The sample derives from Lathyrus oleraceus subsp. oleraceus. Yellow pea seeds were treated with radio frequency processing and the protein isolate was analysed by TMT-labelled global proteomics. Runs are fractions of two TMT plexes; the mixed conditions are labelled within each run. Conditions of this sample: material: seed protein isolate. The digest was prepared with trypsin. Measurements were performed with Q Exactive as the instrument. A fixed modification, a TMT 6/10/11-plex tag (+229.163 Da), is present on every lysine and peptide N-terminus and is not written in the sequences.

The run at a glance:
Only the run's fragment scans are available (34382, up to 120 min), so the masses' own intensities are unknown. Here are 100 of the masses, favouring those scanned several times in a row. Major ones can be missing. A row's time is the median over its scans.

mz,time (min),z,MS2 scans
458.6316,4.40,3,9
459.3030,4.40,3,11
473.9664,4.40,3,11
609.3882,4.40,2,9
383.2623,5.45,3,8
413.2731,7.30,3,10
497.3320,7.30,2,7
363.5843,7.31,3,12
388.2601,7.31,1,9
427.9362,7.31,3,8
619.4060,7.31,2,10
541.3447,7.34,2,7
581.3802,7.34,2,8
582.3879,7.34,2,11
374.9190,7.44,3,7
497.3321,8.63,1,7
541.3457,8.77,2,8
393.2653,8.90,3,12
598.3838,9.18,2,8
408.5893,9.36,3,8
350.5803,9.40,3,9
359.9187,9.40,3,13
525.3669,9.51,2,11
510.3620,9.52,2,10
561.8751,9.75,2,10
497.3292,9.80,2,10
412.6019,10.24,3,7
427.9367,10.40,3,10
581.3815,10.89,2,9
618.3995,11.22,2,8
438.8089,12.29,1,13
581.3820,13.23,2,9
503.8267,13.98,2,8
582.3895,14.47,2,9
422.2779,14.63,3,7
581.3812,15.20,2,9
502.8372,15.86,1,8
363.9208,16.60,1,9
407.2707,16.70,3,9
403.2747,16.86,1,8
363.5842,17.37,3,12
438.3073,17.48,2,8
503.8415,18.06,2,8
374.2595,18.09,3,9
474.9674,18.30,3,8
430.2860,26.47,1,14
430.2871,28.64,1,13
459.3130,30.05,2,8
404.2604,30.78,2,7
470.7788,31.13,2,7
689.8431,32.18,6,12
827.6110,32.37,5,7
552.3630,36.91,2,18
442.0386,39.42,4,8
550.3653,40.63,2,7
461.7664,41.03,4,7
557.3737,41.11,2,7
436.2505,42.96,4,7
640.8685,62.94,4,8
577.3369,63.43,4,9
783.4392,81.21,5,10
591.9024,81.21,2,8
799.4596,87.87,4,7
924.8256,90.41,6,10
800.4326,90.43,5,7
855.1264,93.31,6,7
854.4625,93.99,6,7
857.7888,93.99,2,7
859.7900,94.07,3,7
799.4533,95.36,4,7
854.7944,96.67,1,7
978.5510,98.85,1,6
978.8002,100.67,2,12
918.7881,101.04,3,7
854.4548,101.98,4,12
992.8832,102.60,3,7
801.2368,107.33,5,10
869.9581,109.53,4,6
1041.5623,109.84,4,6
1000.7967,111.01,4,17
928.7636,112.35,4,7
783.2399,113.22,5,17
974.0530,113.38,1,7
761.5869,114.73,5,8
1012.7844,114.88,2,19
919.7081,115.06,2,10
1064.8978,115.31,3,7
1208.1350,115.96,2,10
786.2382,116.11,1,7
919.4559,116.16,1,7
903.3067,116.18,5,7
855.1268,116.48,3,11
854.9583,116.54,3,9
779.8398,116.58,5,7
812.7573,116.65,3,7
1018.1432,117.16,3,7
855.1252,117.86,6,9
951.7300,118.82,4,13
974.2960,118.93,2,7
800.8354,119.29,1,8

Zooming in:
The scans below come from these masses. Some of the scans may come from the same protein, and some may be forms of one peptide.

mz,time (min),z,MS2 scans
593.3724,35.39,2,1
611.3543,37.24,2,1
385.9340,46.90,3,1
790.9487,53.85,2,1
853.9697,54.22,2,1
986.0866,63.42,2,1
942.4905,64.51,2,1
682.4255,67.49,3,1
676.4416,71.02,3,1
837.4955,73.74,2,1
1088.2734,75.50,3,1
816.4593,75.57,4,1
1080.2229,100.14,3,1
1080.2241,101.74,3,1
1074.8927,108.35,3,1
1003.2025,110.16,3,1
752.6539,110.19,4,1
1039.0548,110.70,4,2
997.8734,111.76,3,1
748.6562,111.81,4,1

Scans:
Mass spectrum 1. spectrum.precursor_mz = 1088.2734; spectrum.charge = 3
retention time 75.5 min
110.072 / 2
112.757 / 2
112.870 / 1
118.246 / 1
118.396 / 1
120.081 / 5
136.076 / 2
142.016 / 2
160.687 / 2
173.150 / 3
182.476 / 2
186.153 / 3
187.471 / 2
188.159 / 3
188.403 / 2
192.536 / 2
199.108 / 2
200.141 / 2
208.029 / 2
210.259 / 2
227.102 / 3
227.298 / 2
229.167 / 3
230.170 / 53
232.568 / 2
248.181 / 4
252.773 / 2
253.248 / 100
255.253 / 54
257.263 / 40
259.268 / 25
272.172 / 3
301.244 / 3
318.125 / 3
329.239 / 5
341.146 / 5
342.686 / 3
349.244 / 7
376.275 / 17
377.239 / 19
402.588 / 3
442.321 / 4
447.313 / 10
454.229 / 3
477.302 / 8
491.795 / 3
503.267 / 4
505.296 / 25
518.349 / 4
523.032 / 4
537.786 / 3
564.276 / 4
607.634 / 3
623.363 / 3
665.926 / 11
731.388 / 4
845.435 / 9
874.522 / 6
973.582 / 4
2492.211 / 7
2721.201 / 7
First choice: FQPENLQQNQTIFDKVNELAAK
Chance of being right: 90%
Other possibilities: none found
Peak assignments:
120.081  Imm-F
230.170  whole tag
341.146  int PEN
349.244  a1
376.275  y1
377.239  b1
447.313  y2
454.229  int PENL
477.302  a2
505.296  b2
518.349  y3
665.926  y8²⁺
731.388  b4
845.435  b5
874.522  y6
973.582  y7

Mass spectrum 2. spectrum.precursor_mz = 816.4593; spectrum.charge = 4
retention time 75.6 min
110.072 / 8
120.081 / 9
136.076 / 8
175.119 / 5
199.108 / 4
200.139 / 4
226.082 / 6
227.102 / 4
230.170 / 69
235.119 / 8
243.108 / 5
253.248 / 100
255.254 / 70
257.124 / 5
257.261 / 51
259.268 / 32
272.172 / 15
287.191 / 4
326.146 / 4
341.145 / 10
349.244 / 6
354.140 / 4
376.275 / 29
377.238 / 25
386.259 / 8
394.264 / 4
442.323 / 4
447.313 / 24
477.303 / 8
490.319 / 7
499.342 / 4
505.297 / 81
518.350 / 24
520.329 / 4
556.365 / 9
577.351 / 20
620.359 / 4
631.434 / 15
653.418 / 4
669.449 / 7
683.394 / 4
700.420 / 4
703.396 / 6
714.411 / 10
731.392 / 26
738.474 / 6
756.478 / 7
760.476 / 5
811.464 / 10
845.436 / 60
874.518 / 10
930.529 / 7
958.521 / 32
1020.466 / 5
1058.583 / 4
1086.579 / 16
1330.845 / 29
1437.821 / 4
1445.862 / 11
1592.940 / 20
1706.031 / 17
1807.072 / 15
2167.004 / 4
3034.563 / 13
Same neutral mass as scan 1, at another charge and at about the same time. The peaks in common include scan 1's b1, b2, b4, b5, y1, y2, y3 and y6.
First choice: FQPENLQQNQTIFDKVNELAAK
Chance of being right: 99%
Other possibilities: none found
Peak assignments:
120.081  Imm-F
199.108  int PE-CO
227.102  int PE
230.170  whole tag
243.108  int QN
257.124  int QQ
341.145  int PEN
349.244  a1
376.275  y1
377.238  b1
447.313  y2
477.303  a2
505.297  b2
518.350  y3
620.359  int FDK
631.434  y4
700.420  int KVNE
703.396  a4
731.392  b4
760.476  y5
845.436  b5
874.518  y6
930.529  a6
958.521  b6
1058.583  a7
1086.579  b7
1330.845  y8
1445.862  y9
1592.940  y10
1706.031  y11
1807.072  y12

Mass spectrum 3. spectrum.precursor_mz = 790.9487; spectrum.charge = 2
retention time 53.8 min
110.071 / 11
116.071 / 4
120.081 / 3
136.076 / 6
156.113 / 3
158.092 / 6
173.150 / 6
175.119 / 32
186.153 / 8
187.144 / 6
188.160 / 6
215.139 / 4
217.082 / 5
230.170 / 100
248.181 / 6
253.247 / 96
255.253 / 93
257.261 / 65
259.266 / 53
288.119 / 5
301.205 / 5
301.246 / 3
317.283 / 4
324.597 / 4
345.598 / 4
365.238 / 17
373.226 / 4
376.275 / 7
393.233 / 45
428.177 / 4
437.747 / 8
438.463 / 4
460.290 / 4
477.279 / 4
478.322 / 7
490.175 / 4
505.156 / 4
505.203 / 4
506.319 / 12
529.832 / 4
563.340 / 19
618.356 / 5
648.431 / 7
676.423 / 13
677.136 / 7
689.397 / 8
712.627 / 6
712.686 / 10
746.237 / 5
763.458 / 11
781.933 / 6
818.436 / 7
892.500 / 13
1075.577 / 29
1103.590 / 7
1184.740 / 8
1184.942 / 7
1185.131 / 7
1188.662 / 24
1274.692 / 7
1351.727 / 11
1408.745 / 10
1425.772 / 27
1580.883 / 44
First choice: YIGLSEASAATIR
Chance of being right: 99%
Other possibilities: none found
Peak assignments:
136.076  Imm-Y
158.092  y1-NH3
175.119  y1
230.170  whole tag
288.119  int SEA
365.238  a1
393.233  b1
460.290  y4
478.322  a2
506.319  b2
563.340  b3
618.356  y6
648.431  a4
676.423  b4
689.397  y7
763.458  b5
818.436  y8
892.500  b6
1075.577  y11
1103.590  b9-H2O
1188.662  y12
1580.883  p

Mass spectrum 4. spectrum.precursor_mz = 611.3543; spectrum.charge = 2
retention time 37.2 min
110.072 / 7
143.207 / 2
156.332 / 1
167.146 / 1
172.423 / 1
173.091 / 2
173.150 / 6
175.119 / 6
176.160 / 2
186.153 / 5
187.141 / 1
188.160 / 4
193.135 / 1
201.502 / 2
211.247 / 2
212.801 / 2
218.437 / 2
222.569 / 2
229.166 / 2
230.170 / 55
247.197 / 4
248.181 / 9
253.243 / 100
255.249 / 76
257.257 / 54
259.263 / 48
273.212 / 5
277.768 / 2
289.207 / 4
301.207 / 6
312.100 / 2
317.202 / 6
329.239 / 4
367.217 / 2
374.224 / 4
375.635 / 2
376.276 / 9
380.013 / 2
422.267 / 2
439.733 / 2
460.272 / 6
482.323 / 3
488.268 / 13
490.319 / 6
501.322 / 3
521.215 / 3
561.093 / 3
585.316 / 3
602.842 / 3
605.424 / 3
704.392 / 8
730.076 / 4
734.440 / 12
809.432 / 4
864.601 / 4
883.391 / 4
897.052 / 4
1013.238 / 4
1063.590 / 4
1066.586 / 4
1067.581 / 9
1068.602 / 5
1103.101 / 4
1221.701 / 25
First choice: SGNPFNK
Chance of being right: 90%
Other possibilities: none found
Peak assignments:
230.170  whole tag
289.207  a1
317.202  b1
374.224  b2
376.276  y1
460.272  a3
488.268  b3
490.319  y2
585.316  b4
602.842  p-NH3²⁺
734.440  y4
1221.701  p

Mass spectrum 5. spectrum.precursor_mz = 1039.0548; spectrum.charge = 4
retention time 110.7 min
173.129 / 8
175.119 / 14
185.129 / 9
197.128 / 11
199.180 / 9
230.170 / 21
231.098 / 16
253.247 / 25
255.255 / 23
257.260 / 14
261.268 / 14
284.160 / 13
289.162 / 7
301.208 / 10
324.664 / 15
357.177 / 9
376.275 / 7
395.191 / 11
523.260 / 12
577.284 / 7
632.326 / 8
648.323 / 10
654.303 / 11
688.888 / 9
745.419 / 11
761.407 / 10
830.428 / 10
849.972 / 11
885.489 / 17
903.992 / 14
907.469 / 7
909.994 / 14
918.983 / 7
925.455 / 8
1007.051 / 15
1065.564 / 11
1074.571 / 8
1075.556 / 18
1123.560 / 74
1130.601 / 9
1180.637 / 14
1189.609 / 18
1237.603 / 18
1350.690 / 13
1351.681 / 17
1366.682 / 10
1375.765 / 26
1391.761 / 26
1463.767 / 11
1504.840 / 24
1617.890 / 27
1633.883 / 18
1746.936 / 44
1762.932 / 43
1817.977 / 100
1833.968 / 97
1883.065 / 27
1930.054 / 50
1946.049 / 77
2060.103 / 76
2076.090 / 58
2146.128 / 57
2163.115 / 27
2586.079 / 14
First choice: AM(+15.99)EAISEGKLEEAIESLTEAIILNPTSAIMYANR
Chance of being right: 99%
Other possibilities: none found
Peak assignments:
175.119  y1
185.129  int AI
230.170  whole tag
231.098  int TE
289.162  y2
301.208  b1
357.177  int PTSA
523.260  y4
577.284  b3
648.323  b4
654.303  y5
761.407  b5
830.428  b6-H2O
925.455  y8
1123.560  y10
1237.603  y11
1350.690  y12
1391.761  b9
1463.767  y13
1504.840  b10
1633.883  b11
1762.932  b12
1833.968  b13
1883.065  b14-CH4SO
2060.103  y19-H2O
2076.090  b15
2163.115  b16

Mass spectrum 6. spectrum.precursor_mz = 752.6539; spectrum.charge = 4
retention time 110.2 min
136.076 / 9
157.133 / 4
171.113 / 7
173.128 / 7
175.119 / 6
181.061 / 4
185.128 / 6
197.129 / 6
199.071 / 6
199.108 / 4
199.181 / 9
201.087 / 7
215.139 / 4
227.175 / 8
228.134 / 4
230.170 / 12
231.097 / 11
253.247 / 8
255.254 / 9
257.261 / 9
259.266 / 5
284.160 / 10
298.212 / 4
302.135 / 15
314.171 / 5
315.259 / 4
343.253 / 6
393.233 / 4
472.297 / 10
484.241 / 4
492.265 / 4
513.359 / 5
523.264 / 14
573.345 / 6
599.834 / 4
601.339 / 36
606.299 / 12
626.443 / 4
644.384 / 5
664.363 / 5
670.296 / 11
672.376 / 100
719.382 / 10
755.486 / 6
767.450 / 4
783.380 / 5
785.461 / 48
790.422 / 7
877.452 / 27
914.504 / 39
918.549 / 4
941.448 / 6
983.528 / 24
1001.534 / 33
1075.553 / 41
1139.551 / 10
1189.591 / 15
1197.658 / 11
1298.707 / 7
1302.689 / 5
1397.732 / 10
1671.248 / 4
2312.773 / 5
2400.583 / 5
First choice: LEEAIESLTEAIILNPTSAIM(+15.99)YANR
Chance of being right: 99%
Other possibilities: none found
Peak assignments:
136.076  Imm-Y
157.133  int AI-CO
171.113  int PT-CO
175.119  y1
185.128  int AI
197.129  int LT-H2O
199.108  int PT
199.181  int II-CO
201.087  int EA
215.139  int LT
227.175  int II
228.134  int LN
230.170  whole tag
231.097  int TE
298.212  int AII
302.135  int TEA
314.171  int EAI
315.259  a1
343.253  b1
472.297  b2
523.264  y4
573.345  a3
601.339  b3
606.299  y5-CH4SO
644.384  a4
670.296  y5
672.376  b4
719.382  y6-CH4SO
767.450  b5-H2O
783.380  y6
785.461  b5
790.422  y7-CH4SO
877.452  y8-CH4SO
914.504  b6
941.448  y8
983.528  b7-H2O
1001.534  b7
1075.553  y10-CH4SO
1139.551  y10
1189.591  y11-CH4SO
1197.658  b9-H2O
1397.732  b11-H2O

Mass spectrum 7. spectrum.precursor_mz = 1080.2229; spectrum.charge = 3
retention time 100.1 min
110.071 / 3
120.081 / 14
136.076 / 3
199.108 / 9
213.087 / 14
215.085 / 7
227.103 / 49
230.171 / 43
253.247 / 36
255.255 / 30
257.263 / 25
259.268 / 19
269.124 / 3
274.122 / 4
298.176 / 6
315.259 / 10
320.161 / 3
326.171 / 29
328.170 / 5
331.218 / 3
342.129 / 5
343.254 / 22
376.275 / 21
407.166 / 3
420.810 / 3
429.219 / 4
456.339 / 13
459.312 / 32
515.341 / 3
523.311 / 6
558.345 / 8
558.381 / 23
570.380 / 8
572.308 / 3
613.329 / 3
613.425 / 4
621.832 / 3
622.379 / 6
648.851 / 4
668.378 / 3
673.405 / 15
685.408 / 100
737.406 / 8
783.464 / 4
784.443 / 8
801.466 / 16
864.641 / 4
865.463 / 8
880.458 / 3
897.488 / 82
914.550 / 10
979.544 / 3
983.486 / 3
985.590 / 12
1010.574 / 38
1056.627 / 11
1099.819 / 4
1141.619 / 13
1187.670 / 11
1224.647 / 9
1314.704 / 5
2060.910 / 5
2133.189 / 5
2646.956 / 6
First choice: ILNDPDLMTAFSDPEVMAALQDVM(+15.99)K
Chance of being right: 99%
Other possibilities: none found
Peak assignments:
120.081  Imm-F
199.108  int PE-CO
213.087  int DP
227.103  int PE
230.171  whole tag
274.122  int MAA
315.259  a1
320.161  int TAF
326.171  int PDL
342.129  int DPE
343.254  b1
376.275  y1
456.339  b2
459.312  y2-CH4SO
523.311  y2
558.381  y3-CH4SO
570.380  b3
622.379  y3
668.378  b4-NH3
673.405  y4-CH4SO
685.408  b4
737.406  y4
801.466  y5-CH4SO
865.463  y5
880.458  b6-NH3
897.488  b6
914.550  y6-CH4SO
985.590  y7-CH4SO
1010.574  b7
1056.627  y8-CH4SO
1141.619  b8
1187.670  y9-CH4SO
1224.647  b9-H2O

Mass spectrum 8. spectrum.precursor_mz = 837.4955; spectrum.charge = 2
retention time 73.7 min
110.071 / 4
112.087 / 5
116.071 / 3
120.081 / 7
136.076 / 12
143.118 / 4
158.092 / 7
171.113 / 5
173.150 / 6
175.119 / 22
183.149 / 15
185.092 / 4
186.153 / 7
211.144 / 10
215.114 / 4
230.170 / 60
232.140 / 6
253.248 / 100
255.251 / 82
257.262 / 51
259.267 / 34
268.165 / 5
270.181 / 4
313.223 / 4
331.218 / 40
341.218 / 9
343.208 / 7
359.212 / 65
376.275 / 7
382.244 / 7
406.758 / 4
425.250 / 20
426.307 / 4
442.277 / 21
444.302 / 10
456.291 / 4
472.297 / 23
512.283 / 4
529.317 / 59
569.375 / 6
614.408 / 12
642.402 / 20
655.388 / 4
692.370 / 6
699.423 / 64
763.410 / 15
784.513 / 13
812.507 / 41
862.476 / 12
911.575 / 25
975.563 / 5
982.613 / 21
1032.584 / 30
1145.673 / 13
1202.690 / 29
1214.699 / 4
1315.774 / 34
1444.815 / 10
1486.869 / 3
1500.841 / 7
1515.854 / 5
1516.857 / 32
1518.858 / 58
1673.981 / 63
First choice: ELGIGIVAYSPLGR
Chance of being right: 99%
Other possibilities: none found
Peak assignments:
112.087  Imm-R-NH3
136.076  Imm-Y
143.118  int LG-CO
158.092  y1-NH3
171.113  int LG
175.119  y1
183.149  int PL-CO
185.092  int SP
211.144  int PL
215.114  y2-NH3
230.170  whole tag
232.140  y2
268.165  int PLG
270.181  int GIV
331.218  a1
341.218  int LGIG
359.212  b1
425.250  y4-NH3
442.277  y4
444.302  a2
472.297  b2
512.283  y5-NH3
529.317  b3
614.408  a4
642.402  b4
692.370  y6
699.423  b5
763.410  y7
784.513  a6
812.507  b6
862.476  y8
911.575  b7
975.563  y9
982.613  b8
1032.584  y10
1145.673  b9
1202.690  y12
1214.699  b10-H2O
1315.774  y13
1673.981  p

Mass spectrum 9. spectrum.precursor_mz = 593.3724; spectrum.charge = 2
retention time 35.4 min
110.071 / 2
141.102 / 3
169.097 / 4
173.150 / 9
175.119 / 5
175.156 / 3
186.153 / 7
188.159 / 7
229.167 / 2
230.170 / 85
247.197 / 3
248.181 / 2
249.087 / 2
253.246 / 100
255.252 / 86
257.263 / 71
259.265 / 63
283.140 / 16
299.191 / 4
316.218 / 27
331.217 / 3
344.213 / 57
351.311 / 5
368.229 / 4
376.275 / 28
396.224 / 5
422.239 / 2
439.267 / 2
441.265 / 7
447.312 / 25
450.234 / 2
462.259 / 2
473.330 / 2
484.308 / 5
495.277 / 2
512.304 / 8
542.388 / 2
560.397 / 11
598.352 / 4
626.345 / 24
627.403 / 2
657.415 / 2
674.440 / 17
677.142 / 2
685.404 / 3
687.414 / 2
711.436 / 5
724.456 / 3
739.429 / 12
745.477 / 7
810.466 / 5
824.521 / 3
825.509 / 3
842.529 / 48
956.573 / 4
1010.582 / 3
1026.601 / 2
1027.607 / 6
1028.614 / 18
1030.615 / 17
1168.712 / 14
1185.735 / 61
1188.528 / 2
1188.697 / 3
First choice: NPANLAK
Chance of being right: 99%
Other possibilities: none found
Peak assignments:
230.170  whole tag
283.140  int PAN
316.218  a1
344.213  b1
376.275  y1
396.224  int PANL
441.265  b2
447.312  y2
484.308  a3
495.277  b3-NH3
512.304  b3
542.388  y3-H2O
560.397  y3
598.352  a4
626.345  b4
657.415  y4-NH3
674.440  y4
711.436  a5
739.429  b5
745.477  y5
810.466  b6
825.509  y6-NH3
842.529  y6
1185.735  p

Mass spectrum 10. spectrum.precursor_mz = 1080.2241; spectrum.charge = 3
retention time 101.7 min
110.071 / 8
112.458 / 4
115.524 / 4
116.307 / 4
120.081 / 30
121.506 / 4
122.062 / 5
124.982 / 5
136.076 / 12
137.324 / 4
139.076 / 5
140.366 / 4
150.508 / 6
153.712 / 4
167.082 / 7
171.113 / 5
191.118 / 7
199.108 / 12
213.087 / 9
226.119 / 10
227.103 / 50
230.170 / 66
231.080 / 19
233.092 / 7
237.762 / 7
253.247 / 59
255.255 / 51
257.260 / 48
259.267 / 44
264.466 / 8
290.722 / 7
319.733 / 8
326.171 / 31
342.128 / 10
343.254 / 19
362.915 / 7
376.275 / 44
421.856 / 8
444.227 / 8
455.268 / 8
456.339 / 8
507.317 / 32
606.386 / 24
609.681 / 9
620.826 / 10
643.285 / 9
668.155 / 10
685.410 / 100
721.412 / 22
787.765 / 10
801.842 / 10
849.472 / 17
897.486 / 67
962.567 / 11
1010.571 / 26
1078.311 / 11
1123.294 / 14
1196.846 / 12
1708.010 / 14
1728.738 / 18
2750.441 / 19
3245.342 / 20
First choice: ILNDPDLMTAFSDPEVM(+15.99)AALQDVMK
Chance of being right: 45%
Other possibilities: ILNDPDLM(+15.99)TAFSDPEVMAALQDVMK, probability 40%
Peak assignments, taking the likeliest candidate:
120.081  Imm-F
230.170  whole tag
326.171  int PDL
342.128  int DPE
343.254  b1
376.275  y1
456.339  b2
507.317  y2
606.386  y3
685.410  b4
721.412  y4
849.472  y5
897.486  b6
1010.571  b7

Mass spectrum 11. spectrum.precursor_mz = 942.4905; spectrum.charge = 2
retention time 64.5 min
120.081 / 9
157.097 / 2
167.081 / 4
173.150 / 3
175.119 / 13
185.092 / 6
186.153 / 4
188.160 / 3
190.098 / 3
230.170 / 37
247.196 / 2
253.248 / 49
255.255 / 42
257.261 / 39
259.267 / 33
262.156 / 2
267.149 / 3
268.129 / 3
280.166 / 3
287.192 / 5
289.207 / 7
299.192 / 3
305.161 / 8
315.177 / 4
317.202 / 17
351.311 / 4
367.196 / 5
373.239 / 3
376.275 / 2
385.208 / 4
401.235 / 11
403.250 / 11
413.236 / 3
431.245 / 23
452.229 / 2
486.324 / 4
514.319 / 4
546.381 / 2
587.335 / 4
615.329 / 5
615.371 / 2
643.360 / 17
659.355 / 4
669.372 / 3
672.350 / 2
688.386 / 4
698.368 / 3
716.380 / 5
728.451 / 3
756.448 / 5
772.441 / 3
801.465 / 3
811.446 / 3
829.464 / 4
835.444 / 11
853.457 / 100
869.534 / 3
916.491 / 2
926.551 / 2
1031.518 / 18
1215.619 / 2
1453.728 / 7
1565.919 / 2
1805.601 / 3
First choice: SNPSTLSDPSLSFFR
Chance of being right: 99%
Other possibilities: none found
Peak assignments:
120.081  Imm-F
157.097  int PS-CO
167.081  int PS-H2O
175.119  y1
185.092  int PS
230.170  whole tag
289.207  a1
305.161  y2-NH3
317.202  b1
385.208  int PSLS
403.250  a2
413.236  b2-H2O
431.245  b2
452.229  y3-NH3
587.335  a4
615.329  b4
669.372  y5
688.386  a5
698.368  b5-H2O
716.380  b5
801.465  a6
811.446  b6-H2O
829.464  b6
835.444  y7-H2O
853.457  y7
916.491  b7
1031.518  b8
1215.619  b10
1453.728  y13

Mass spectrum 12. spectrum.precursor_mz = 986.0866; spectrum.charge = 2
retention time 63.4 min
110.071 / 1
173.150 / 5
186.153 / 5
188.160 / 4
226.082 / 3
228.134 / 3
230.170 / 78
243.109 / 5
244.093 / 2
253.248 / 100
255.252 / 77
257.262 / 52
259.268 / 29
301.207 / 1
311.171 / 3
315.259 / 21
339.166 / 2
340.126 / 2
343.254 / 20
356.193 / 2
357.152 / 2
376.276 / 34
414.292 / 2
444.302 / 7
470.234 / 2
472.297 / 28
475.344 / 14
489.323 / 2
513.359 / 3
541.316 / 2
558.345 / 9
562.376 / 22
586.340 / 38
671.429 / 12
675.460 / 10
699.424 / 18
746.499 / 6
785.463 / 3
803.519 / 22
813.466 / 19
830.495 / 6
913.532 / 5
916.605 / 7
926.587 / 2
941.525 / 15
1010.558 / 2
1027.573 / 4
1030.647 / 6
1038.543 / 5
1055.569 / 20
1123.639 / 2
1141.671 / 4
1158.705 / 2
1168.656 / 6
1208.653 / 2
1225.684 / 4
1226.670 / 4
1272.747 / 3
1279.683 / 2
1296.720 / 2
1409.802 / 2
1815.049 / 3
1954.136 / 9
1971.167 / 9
First choice: IENLNQNIGALSVK
Chance of being right: 99%
Other possibilities: none found
Peak assignments:
226.082  int EN-H2O
228.134  int NL
230.170  whole tag
243.109  int NQ
244.093  int EN
315.259  a1
343.254  b1
356.193  int LNQ
357.152  int NQN
376.276  y1
444.302  a2
470.234  int NLNQ
472.297  b2
475.344  y2
558.345  a3
562.376  y3
586.340  b3
671.429  a4
675.460  y4
699.424  b4
746.499  y5
803.519  y6
813.466  b5
913.532  a6
916.605  y7
941.525  b6
1027.573  a7
1030.647  y8
1038.543  b7-NH3
1055.569  b7
1141.671  y9-NH3
1158.705  y9
1168.656  b8
1208.653  b9-NH3
1225.684  b9
1272.747  y10
1279.683  b10-NH3
1296.720  b10
1409.802  b11
1971.167  p

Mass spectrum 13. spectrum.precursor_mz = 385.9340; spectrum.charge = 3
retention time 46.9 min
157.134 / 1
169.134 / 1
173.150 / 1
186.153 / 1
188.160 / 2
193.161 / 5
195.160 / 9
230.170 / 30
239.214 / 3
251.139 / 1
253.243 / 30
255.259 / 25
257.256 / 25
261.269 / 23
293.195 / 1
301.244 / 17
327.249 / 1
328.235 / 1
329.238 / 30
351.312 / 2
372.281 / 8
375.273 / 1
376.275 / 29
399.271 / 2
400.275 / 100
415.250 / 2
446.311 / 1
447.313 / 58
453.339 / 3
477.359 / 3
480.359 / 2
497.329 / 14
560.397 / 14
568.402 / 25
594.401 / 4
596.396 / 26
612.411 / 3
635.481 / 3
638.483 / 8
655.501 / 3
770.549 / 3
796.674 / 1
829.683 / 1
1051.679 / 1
First choice: VAPVIAK
Chance of being right: 99%
Other possibilities: none found
Peak assignments:
230.170  whole tag
301.244  a1
329.238  b1
372.281  a2
376.275  y1
400.275  b2
447.313  y2
497.329  b3
560.397  y3
568.402  a4
596.396  b4

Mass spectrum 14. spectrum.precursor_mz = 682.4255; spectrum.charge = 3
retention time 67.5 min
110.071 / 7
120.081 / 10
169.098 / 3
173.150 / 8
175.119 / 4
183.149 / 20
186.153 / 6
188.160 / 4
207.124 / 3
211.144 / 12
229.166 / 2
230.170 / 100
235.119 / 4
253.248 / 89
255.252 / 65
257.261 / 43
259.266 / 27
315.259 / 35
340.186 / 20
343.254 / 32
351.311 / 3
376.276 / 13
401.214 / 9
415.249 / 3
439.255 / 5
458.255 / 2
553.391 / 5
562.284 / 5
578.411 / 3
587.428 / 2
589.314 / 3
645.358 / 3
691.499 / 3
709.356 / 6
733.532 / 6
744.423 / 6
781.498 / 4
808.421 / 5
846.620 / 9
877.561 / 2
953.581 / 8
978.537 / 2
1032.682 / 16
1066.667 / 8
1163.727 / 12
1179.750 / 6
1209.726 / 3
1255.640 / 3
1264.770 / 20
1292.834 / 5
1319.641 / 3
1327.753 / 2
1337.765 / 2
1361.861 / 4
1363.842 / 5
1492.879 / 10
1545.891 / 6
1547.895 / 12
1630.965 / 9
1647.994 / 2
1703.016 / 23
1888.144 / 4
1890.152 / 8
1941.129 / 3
First choice: LPIEVTMGELKK
Chance of being right: 99%
Other possibilities: none found
Peak assignments:
230.170  whole tag
315.259  a1
340.186  int PIE
343.254  b1
376.276  y1
439.255  int PIEV
553.391  b3
733.532  y2
781.498  b5
846.620  y3
1032.682  y5
1163.727  y6
1264.770  y7
1363.842  y8
1492.879  y9
1703.016  y11

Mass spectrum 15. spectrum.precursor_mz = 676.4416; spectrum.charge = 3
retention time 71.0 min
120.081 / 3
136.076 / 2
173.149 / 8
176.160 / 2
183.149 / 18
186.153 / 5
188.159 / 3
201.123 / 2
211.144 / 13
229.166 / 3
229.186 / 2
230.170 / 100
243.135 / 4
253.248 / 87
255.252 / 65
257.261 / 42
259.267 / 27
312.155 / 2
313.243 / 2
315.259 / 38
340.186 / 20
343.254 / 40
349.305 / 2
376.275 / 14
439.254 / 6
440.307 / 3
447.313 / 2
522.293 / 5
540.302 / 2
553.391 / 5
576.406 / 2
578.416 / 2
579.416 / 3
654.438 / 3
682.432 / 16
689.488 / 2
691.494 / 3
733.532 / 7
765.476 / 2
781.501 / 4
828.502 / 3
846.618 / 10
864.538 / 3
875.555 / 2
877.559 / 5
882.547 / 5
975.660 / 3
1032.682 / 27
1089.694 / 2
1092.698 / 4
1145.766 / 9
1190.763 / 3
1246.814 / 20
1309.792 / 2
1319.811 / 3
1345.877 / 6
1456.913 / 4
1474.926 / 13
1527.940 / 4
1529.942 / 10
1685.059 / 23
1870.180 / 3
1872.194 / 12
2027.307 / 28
First choice: LPIEVTIGELKK
Chance of being right: 99%
Other possibilities: none found
Peak assignments:
230.170  whole tag
315.259  a1
340.186  int PIE
343.254  b1
376.275  y1
439.254  int PIEV
440.307  b2
540.302  int PIEVT
553.391  b3
654.438  a4
682.432  b4
733.532  y2
781.501  b5
846.618  y3
864.538  b6-H2O
882.547  b6
975.660  y4
1032.682  y5
1145.766  y6
1246.814  y7
1345.877  y8
1456.913  y9-H2O
1474.926  y9
1685.059  y11
2027.307  p

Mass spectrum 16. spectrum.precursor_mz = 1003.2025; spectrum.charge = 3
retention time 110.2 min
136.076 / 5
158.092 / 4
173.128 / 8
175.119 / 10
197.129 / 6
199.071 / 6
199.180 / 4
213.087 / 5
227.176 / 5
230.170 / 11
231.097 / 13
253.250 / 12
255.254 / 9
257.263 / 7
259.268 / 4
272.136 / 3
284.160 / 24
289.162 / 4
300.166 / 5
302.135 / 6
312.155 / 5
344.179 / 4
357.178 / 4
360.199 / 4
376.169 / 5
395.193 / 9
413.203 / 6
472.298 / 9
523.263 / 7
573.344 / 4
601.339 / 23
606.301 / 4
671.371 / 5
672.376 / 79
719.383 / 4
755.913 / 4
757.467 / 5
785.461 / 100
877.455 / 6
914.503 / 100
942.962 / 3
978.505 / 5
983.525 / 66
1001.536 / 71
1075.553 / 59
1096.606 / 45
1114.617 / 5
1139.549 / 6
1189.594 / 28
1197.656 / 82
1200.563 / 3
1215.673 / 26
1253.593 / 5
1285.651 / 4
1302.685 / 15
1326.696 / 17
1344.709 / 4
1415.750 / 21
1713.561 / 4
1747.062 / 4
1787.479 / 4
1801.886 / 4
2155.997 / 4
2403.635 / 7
Same neutral mass as scan 6, in a different charge state and at about the same time. Shared peaks include scan 6's b3, b4, b5, b6, b7, y1, y4 and y10.
First choice: LEEAIESLTEAIILNPTSAIM(+15.99)YANR
Chance of being right: 99%
Other possibilities: none found
Peak assignments:
136.076  Imm-Y
158.092  y1-NH3
175.119  y1
199.180  int II-CO
213.087  int TE-H2O
227.176  int II
230.170  whole tag
231.097  int TE
272.136  y2-NH3
289.162  y2
302.135  int TEA
344.179  int LTE
357.178  int PTSA
360.199  y3
472.298  b2
523.263  y4
573.344  a3
601.339  b3
606.301  y5-CH4SO
672.376  b4
719.383  y6-CH4SO
757.467  a5
785.461  b5
877.455  y8-CH4SO
914.503  b6
978.505  y9-CH4SO
983.525  b7-H2O
1001.536  b7
1075.553  y10-CH4SO
1096.606  b8-H2O
1114.617  b8
1139.549  y10
1189.594  y11-CH4SO
1197.656  b9-H2O
1215.673  b9
1253.593  y11
1302.685  y12-CH4SO
1326.696  b10-H2O
1344.709  b10
1415.750  b11

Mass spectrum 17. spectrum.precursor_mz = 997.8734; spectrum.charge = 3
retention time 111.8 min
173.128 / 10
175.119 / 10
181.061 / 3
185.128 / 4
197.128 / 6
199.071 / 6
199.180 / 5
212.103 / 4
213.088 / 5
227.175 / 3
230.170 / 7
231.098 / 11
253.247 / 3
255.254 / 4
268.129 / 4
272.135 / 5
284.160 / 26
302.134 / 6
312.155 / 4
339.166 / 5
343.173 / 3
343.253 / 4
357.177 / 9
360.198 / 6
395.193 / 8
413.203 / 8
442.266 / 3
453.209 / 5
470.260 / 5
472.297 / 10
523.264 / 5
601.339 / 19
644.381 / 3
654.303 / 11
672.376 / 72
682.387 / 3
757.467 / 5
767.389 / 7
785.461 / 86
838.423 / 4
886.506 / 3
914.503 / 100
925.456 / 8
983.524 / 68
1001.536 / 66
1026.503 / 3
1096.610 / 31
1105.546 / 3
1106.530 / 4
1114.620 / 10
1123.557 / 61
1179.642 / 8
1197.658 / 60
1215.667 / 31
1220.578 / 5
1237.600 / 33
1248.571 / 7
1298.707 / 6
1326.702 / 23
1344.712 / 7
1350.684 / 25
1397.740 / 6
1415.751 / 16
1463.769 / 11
Relative to scan 16, this peptide measures about 15.99 Da lighter. Recurring here: that scan's b7, b8, b9, b10, b11, y1, y3 and y4. Shifted by that mass: that scan's y10 to 1123.557, y11 to 1237.600.
First choice: LEEAIESLTEAIILNPTSAIMYANR
Chance of being right: 99%
Other possibilities: none found
Peak assignments:
175.119  y1
185.128  int AI
199.180  int II-CO
212.103  int NP
213.088  int TE-H2O
227.175  int II
230.170  whole tag
231.098  int TE
272.135  y2-NH3
302.134  int TEA
343.173  y3-NH3
343.253  b1
357.177  int PTSA
360.198  y3
470.260  int PTSAI
472.297  b2
523.264  y4
601.339  b3
644.381  a4
654.303  y5
672.376  b4
757.467  a5
767.389  y6
785.461  b5
838.423  y7
886.506  a6
914.503  b6
925.456  y8
983.524  b7-H2O
1001.536  b7
1026.503  y9
1096.610  b8-H2O
1105.546  y10-H2O
1106.530  y10-NH3
1114.620  b8
1123.557  y10
1197.658  b9-H2O
1215.667  b9
1220.578  y11-NH3
1237.600  y11
1326.702  b10-H2O
1344.712  b10
1350.684  y12
1397.740  b11-H2O
1415.751  b11
1463.769  y13

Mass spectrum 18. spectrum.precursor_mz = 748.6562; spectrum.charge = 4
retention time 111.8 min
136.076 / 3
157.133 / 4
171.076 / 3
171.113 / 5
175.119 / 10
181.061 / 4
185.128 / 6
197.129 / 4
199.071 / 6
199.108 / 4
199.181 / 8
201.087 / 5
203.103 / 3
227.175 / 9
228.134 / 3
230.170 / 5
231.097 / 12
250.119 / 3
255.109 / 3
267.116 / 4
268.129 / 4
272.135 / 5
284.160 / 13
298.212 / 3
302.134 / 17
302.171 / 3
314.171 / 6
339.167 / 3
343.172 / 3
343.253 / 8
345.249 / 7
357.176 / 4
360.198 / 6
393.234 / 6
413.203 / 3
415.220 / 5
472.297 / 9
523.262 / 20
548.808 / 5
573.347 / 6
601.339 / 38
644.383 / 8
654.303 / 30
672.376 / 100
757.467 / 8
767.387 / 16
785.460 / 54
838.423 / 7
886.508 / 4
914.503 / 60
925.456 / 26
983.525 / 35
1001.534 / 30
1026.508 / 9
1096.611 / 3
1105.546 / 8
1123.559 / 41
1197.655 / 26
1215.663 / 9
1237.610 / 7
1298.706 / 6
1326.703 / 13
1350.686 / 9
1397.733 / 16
The same neutral mass as scan 17, at another charge and at about the same time. Shared peaks include scan 17's y5, y6, y7, y8, y9, y10, y11 and y12.
First choice: LEEAIESLTEAIILNPTSAIMYANR
Chance of being right: 99%
Other possibilities: none found
Peak assignments:
136.076  Imm-Y
157.133  int AI-CO
171.113  int PT-CO
175.119  y1
185.128  int AI
199.108  int PT
199.181  int II-CO
201.087  int EA
203.103  int TE-CO
227.175  int II
228.134  int LN
230.170  whole tag
231.097  int TE
272.135  y2-NH3
284.160  int SLT-H2O
298.212  int AII
302.134  int TEA
302.171  int SLT
314.171  int EAI
343.172  y3-NH3
343.253  b1
357.176  int PTSA
360.198  y3
415.220  int LTEA
472.297  b2
523.262  y4
573.347  a3
601.339  b3
644.383  a4
654.303  y5
672.376  b4
757.467  a5
767.387  y6
785.460  b5
838.423  y7
886.508  a6
914.503  b6
925.456  y8
983.525  b7-H2O
1001.534  b7
1026.508  y9
1096.611  b8-H2O
1105.546  y10-H2O
1123.559  y10
1197.655  b9-H2O
1215.663  b9
1237.610  y11
1326.703  b10-H2O
1350.686  y12
1397.733  b11-H2O

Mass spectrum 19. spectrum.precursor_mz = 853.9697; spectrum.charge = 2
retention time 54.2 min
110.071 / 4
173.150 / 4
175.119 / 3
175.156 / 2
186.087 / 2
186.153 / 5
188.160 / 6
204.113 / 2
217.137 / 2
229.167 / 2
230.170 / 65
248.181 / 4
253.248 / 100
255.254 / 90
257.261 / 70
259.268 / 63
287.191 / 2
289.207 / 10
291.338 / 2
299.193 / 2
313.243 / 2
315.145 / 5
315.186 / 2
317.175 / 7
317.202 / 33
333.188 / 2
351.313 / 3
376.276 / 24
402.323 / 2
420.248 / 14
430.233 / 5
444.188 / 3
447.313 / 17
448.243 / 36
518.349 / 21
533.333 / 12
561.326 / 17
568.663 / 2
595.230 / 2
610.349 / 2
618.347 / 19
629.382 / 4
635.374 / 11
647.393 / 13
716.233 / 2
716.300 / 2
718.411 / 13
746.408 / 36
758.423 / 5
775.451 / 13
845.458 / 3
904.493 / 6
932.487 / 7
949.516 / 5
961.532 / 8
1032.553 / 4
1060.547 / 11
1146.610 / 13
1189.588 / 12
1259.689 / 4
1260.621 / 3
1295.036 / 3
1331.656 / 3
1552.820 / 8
First choice: SMLGQWQEAAK
Chance of being right: 99%
Other possibilities: none found
Peak assignments:
186.087  int GQ
230.170  whole tag
289.207  a1
315.145  int QW
317.202  b1
376.276  y1
420.248  a2
430.233  b2-H2O
444.188  int WQE
447.313  y2
448.243  b2
518.349  y3
533.333  a3
561.326  b3
618.347  b4
629.382  y4-H2O
647.393  y4
718.411  a5
746.408  b5
758.423  y5-NH3
775.451  y5
845.458  p-NH3²⁺
904.493  a6
932.487  b6
961.532  y6
1032.553  a7
1060.547  b7
1146.610  y8
1189.588  b8
1259.689  y9
1260.621  b9
1331.656  b10

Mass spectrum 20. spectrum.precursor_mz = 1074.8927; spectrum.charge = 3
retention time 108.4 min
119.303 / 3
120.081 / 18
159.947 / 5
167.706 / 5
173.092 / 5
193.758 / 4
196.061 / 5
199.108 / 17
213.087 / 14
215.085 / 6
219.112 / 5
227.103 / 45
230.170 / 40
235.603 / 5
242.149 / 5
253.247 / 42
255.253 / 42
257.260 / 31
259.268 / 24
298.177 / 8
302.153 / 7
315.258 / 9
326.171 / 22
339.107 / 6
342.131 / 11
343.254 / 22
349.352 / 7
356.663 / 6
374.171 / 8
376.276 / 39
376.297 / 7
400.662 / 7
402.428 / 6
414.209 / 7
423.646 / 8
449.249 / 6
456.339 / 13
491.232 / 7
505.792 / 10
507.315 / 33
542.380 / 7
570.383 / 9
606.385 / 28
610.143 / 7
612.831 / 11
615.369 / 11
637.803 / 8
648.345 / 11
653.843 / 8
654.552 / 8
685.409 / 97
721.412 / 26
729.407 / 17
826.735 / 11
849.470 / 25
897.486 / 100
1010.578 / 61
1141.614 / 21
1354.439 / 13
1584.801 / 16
Relative to scan 7, this peptide measures about 15.99 Da lighter. Recurring here: that scan's b1, b2, b3, b4, b6, b7, b8 and y1. Shifted by that mass: that scan's y2 to 507.315, y3 to 606.385, y4 to 721.412, y5 to 849.470.
First choice: ILNDPDLMTAFSDPEVMAALQDVMK
Chance of being right: 99%
Other possibilities: none found
Peak assignments:
120.081  Imm-F
173.092  int TA
199.108  int PE-CO
213.087  int DP
219.112  int AF
227.103  int PE
230.170  whole tag
242.149  int LQ
302.153  int VMA
315.258  a1
326.171  int PDL
342.131  int DPE
343.254  b1
376.276  y1
456.339  b2
507.315  y2
570.383  b3
606.385  y3
685.409  b4
721.412  y4
849.470  y5
897.486  b6
1010.578  b7
1141.614  b8

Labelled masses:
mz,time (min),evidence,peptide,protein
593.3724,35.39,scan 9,NPANLAK,STI1 domain-containing protein (A0A9D4XES0)
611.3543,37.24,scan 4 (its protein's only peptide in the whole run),SGNPFNK,protein-tyrosine-phosphatase (A0A9D4XVY8) (rests on one peptide)
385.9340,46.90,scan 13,VAPVIAK,STI1 domain-containing protein (A0A9D4XES0)
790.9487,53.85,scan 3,YIGLSEASAATIR,NADP-dependent oxidoreductase domain-containing protein (A0A9D5B148)
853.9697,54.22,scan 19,SMLGQWQEAAK,STI1 domain-containing protein (A0A9D4XES0)
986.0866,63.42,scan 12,IENLNQNIGALSVK,NADP-dependent oxidoreductase domain-containing protein (A0A9D5B148)
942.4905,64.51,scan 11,SNPSTLSDPSLSFFR,STI1 domain-containing protein (A0A9D4XES0)
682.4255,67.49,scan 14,LPIEVTMGELKK,a variant or close relative of NADP-dependent oxidoreductase domain-containing protein (A0A9D5B148)
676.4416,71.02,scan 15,LPIEVTIGELKK,NADP-dependent oxidoreductase domain-containing protein (A0A9D5B148)
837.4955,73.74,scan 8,ELGIGIVAYSPLGR,NADP-dependent oxidoreductase domain-containing protein (A0A9D5B148)
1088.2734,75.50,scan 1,FQPENLQQNQTIFDKVNELAAK,NADP-dependent oxidoreductase domain-containing protein (A0A9D5B148)
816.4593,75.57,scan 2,FQPENLQQNQTIFDKVNELAAK,NADP-dependent oxidoreductase domain-containing protein (A0A9D5B148)
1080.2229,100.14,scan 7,ILNDPDLMTAFSDPEVMAALQDVM(+15.99)K,STI1 domain-containing protein (A0A9D4XES0)
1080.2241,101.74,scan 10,ILNDPDLMTAFSDPEVM(+15.99)AALQDVMK (site uncertain),STI1 domain-containing protein (A0A9D4XES0)
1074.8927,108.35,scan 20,ILNDPDLMTAFSDPEVMAALQDVMK,STI1 domain-containing protein (A0A9D4XES0)
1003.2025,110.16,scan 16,LEEAIESLTEAIILNPTSAIM(+15.99)YANR,STI1 domain-containing protein (A0A9D4XES0)
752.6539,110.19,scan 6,LEEAIESLTEAIILNPTSAIM(+15.99)YANR,STI1 domain-containing protein (A0A9D4XES0)
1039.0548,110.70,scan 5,AM(+15.99)EAISEGKLEEAIESLTEAIILNPTSAIMYANR,STI1 domain-containing protein (A0A9D4XES0)
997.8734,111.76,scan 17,LEEAIESLTEAIILNPTSAIMYANR,STI1 domain-containing protein (A0A9D4XES0)
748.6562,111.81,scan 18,LEEAIESLTEAIILNPTSAIMYANR,STI1 domain-containing protein (A0A9D4XES0)

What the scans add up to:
- Scans 1, 2, 3, 8, 12, 14 and 15: 6 peptides of NADP-dependent oxidoreductase domain-containing protein (KIW84_035721, A0A9D5B148) or of its close relatives.
- Scans 5, 6, 7, 9, 10, 11, 13, 16, 17, 18, 19 and 20: 7 peptides of STI1 domain-containing protein (KIW84_042089, A0A9D4XES0). These scans cover residues 18-32, 121-154, 193-203, 388-419 and 426-432 of its 441 residues.